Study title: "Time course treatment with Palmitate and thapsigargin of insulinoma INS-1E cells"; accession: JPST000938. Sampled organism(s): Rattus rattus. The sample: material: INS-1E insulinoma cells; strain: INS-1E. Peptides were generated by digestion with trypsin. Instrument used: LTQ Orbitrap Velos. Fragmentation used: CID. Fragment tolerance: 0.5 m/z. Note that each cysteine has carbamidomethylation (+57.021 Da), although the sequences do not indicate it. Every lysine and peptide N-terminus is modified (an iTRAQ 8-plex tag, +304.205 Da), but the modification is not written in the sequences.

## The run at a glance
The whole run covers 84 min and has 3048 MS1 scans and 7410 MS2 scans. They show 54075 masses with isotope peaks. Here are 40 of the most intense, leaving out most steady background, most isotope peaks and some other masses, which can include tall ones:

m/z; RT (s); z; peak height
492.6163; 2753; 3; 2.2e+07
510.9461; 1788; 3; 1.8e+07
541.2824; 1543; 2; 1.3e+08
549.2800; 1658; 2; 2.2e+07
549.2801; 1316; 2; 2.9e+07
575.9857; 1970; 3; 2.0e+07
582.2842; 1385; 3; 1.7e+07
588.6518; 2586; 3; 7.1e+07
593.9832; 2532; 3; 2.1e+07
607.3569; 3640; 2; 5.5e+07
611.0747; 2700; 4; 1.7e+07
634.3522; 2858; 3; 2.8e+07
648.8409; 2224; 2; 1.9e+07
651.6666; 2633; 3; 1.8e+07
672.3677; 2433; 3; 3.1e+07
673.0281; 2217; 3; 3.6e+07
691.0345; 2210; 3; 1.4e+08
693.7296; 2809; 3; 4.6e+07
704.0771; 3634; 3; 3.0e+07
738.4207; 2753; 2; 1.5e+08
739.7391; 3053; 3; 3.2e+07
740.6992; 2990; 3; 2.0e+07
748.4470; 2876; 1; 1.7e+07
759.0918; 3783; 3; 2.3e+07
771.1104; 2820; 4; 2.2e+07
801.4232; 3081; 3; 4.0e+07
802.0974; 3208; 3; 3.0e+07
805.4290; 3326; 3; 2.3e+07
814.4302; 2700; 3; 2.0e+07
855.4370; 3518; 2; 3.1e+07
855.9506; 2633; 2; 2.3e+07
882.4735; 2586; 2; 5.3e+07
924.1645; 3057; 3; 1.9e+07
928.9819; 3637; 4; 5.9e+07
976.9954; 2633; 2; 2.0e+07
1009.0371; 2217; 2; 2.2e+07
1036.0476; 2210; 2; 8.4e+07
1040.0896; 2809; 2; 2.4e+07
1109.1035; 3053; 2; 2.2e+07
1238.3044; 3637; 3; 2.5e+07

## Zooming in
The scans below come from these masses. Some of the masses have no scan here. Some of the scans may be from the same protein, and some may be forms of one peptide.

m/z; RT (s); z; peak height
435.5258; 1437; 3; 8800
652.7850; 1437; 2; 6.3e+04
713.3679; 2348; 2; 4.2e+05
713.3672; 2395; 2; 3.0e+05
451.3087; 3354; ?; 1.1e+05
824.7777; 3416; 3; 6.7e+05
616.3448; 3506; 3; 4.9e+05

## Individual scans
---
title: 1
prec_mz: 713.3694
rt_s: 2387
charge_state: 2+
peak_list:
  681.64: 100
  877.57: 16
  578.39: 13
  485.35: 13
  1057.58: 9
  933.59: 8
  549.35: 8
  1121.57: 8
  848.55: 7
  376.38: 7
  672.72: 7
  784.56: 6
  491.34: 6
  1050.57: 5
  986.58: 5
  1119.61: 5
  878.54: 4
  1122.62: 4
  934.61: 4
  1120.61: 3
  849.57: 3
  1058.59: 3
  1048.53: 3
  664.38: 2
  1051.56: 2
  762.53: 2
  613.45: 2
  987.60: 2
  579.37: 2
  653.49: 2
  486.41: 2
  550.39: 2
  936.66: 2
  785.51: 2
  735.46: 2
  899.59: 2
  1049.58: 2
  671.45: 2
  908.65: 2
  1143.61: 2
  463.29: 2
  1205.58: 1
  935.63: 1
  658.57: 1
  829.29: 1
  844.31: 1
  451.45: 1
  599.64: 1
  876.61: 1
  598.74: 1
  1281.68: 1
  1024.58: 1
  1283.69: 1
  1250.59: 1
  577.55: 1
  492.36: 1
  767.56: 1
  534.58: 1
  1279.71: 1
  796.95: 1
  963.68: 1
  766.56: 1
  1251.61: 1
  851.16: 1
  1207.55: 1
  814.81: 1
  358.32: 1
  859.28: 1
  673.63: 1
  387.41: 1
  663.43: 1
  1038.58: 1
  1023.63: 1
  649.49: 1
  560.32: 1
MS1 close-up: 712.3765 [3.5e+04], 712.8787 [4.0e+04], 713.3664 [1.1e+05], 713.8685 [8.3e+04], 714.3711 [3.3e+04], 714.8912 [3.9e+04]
Possible identities:
1. ASDLADM(ox)INR 0.99
Marked peaks: b1 (376.38), y4 (549.35), b3 (578.39), b3 M+1 (579.37), y5 (664.38), b5 (762.53), y7 (848.55), b6 (877.57), b6 M+1 (878.54), y9 (1050.57), y9 M+1 (1051.56), b8-H2O (1119.61), b8-H2O M+1 (1120.61)

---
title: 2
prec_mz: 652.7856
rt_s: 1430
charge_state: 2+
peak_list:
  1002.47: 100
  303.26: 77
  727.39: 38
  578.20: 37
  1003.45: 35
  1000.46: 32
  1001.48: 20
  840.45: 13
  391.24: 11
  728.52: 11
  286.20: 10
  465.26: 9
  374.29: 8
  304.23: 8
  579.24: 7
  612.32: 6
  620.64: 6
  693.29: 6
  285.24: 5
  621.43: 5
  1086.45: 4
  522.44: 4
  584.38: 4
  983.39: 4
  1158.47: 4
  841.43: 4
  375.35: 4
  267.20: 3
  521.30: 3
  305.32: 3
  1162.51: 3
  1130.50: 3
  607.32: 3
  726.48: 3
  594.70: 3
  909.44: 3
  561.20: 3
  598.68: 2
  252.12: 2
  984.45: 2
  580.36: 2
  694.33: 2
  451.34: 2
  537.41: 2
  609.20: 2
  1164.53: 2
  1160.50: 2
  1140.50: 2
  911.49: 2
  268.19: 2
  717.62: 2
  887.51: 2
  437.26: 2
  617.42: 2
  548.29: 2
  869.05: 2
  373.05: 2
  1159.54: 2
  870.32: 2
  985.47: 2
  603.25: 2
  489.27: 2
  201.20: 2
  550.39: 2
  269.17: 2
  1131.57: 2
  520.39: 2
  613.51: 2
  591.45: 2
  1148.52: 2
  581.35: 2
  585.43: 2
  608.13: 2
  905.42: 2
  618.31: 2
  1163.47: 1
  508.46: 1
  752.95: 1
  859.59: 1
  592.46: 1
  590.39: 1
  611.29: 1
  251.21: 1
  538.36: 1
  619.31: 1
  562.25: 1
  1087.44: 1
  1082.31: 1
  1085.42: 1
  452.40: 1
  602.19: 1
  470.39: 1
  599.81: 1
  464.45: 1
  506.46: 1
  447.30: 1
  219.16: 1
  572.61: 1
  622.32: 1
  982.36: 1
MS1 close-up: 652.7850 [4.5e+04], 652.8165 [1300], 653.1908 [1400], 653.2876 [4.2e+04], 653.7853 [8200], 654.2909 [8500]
Possible identities:
1. CFDCDQR 0.99
Marked peaks: y2-H2O (285.24), y2-NH3 (286.20), y2 (303.26), b1 (465.26), y4-NH3 (561.20), y4 (578.20), y4 M+1 (579.24), a2 (584.38), b2 (612.32), b2 M+1 (613.51), y5 (693.29), y5 M+1 (694.33), b3 (727.39), b3 M+1 (728.52), y6 (840.45), y6 M+1 (841.43), b5 (1002.47), b5 M+1 (1003.45), b6 (1130.50), b6 M+1 (1131.57)

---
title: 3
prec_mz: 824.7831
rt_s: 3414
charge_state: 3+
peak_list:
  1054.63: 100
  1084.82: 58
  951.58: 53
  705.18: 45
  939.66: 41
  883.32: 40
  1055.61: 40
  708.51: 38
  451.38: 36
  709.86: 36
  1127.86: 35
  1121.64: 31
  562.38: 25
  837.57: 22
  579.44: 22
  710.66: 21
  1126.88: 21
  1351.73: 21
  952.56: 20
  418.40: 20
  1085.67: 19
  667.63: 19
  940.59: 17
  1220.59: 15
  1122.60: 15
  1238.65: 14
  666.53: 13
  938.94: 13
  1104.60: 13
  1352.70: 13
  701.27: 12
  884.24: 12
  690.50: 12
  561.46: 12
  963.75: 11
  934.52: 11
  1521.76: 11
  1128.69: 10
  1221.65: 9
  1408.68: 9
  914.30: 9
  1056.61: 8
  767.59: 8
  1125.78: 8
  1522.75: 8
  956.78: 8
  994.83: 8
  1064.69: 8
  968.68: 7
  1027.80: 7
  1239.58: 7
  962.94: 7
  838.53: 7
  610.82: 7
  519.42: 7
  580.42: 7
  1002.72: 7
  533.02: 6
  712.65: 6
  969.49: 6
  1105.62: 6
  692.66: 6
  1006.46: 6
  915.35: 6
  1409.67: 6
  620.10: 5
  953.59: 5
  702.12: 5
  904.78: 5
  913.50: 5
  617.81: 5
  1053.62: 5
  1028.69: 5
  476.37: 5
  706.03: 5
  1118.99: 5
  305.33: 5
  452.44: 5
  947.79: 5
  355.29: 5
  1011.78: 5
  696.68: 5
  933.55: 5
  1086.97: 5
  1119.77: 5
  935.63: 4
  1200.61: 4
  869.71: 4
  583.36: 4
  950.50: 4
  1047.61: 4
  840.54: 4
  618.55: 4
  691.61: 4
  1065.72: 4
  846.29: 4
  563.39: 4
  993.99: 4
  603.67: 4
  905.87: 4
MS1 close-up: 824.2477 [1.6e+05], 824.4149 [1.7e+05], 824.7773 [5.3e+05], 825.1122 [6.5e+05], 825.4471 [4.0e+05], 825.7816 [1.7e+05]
Possible identities: unassigned

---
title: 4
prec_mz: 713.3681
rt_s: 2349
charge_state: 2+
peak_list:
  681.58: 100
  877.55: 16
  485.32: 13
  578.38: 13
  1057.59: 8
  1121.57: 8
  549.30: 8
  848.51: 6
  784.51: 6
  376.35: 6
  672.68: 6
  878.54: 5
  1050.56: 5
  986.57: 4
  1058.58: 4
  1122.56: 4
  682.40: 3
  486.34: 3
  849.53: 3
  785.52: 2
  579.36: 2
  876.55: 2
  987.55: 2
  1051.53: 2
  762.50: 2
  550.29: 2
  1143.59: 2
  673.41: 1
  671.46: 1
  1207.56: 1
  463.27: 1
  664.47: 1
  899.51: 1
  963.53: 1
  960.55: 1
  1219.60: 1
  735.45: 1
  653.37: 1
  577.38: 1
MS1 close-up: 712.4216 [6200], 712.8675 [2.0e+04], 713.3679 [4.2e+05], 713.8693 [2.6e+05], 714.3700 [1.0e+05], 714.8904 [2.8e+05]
Same precursor as scan 1. Recurring here: that scan's b1, b3, b5, b6, y4, y7 and y9.
Possible identities:
1. ASDLADM(ox)INR 0.99
Marked peaks: b1 (376.35), y4 (549.30), b3 (578.38), b3 M+1 (579.36), b5 (762.50), y7 (848.51), b6 (877.55), b6 M+1 (878.54), y9 (1050.56), y9 M+1 (1051.53)

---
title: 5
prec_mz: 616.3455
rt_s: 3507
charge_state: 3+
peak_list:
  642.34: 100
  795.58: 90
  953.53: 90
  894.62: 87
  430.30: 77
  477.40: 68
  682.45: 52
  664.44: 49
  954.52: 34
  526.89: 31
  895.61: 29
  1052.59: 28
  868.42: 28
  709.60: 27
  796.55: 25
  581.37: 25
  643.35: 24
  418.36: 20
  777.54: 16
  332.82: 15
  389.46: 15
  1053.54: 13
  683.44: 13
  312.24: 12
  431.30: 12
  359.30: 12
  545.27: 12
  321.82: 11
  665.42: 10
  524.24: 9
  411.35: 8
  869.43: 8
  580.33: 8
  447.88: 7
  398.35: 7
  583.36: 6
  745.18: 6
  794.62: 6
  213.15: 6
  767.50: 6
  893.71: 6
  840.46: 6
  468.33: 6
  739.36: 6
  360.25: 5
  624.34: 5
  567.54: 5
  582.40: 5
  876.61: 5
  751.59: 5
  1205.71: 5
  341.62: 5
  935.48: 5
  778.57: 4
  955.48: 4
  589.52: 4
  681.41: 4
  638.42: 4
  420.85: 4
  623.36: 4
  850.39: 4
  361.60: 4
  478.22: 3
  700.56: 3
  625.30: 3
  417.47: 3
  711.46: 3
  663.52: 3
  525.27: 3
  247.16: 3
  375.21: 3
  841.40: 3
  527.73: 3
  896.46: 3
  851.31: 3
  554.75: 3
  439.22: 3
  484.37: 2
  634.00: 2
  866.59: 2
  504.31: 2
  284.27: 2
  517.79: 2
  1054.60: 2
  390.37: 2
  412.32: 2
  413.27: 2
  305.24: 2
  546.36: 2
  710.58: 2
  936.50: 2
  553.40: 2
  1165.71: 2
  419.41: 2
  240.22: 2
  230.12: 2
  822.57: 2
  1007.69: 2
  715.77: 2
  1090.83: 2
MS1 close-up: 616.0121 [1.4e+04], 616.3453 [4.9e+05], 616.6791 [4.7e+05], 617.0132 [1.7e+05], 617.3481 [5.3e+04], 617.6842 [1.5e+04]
Possible identities:
1. LYTLVLTD(-h2o)PDAPSR 0.80
2. LYTLVLT(-h2o)DPDAPSR 0.10
Marked peaks (best match): y6++ (321.82), y3 (359.30), b1 (418.36), b1 M+1 (419.41), y8++ (420.85), y4 (430.30), y4 M+1 (431.30), y9++ (477.40), y10++ (526.89), y5 (545.27), y5 M+1 (546.36), a2 (553.40), b2 (581.37), b2 M+1 (582.40), y11++ (583.36), y6-H2O (624.34), y12++ (634.00), y6 (642.34), y6 M+1 (643.35), b3-H2O (664.44), b3-H2O M+1 (665.42), b3 (682.45), b3 M+1 (683.44), b10++ (709.60), y7 (739.36), b4-H2O (777.54), b4-H2O M+1 (778.57), b4 (795.58), b4 M+1 (796.55), y8 (840.46), y8 M+1 (841.40), b5-H2O (876.61), b5 (894.62), b5 M+1 (895.61), y9 (953.53), y9 M+1 (954.52), b6 (1007.69), y10 (1052.59), y10 M+1 (1053.54), y11 (1165.71), b8 (1205.71)

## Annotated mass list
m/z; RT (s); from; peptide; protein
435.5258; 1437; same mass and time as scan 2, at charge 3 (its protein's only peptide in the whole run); CFDCDQR; Agfg1 (rests on one peptide)
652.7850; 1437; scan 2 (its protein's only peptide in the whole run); CFDCDQR; Agfg1 (rests on one peptide)
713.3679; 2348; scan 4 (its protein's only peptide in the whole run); ASDLADM(ox)INR; Lig3 (rests on one peptide)
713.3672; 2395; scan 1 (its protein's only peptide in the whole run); ASDLADM(ox)INR; Lig3 (rests on one peptide)
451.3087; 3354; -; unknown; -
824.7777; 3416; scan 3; unknown; -
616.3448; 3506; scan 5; LYTLVLTD(-h2o)PDAPSR (site uncertain); Pebp1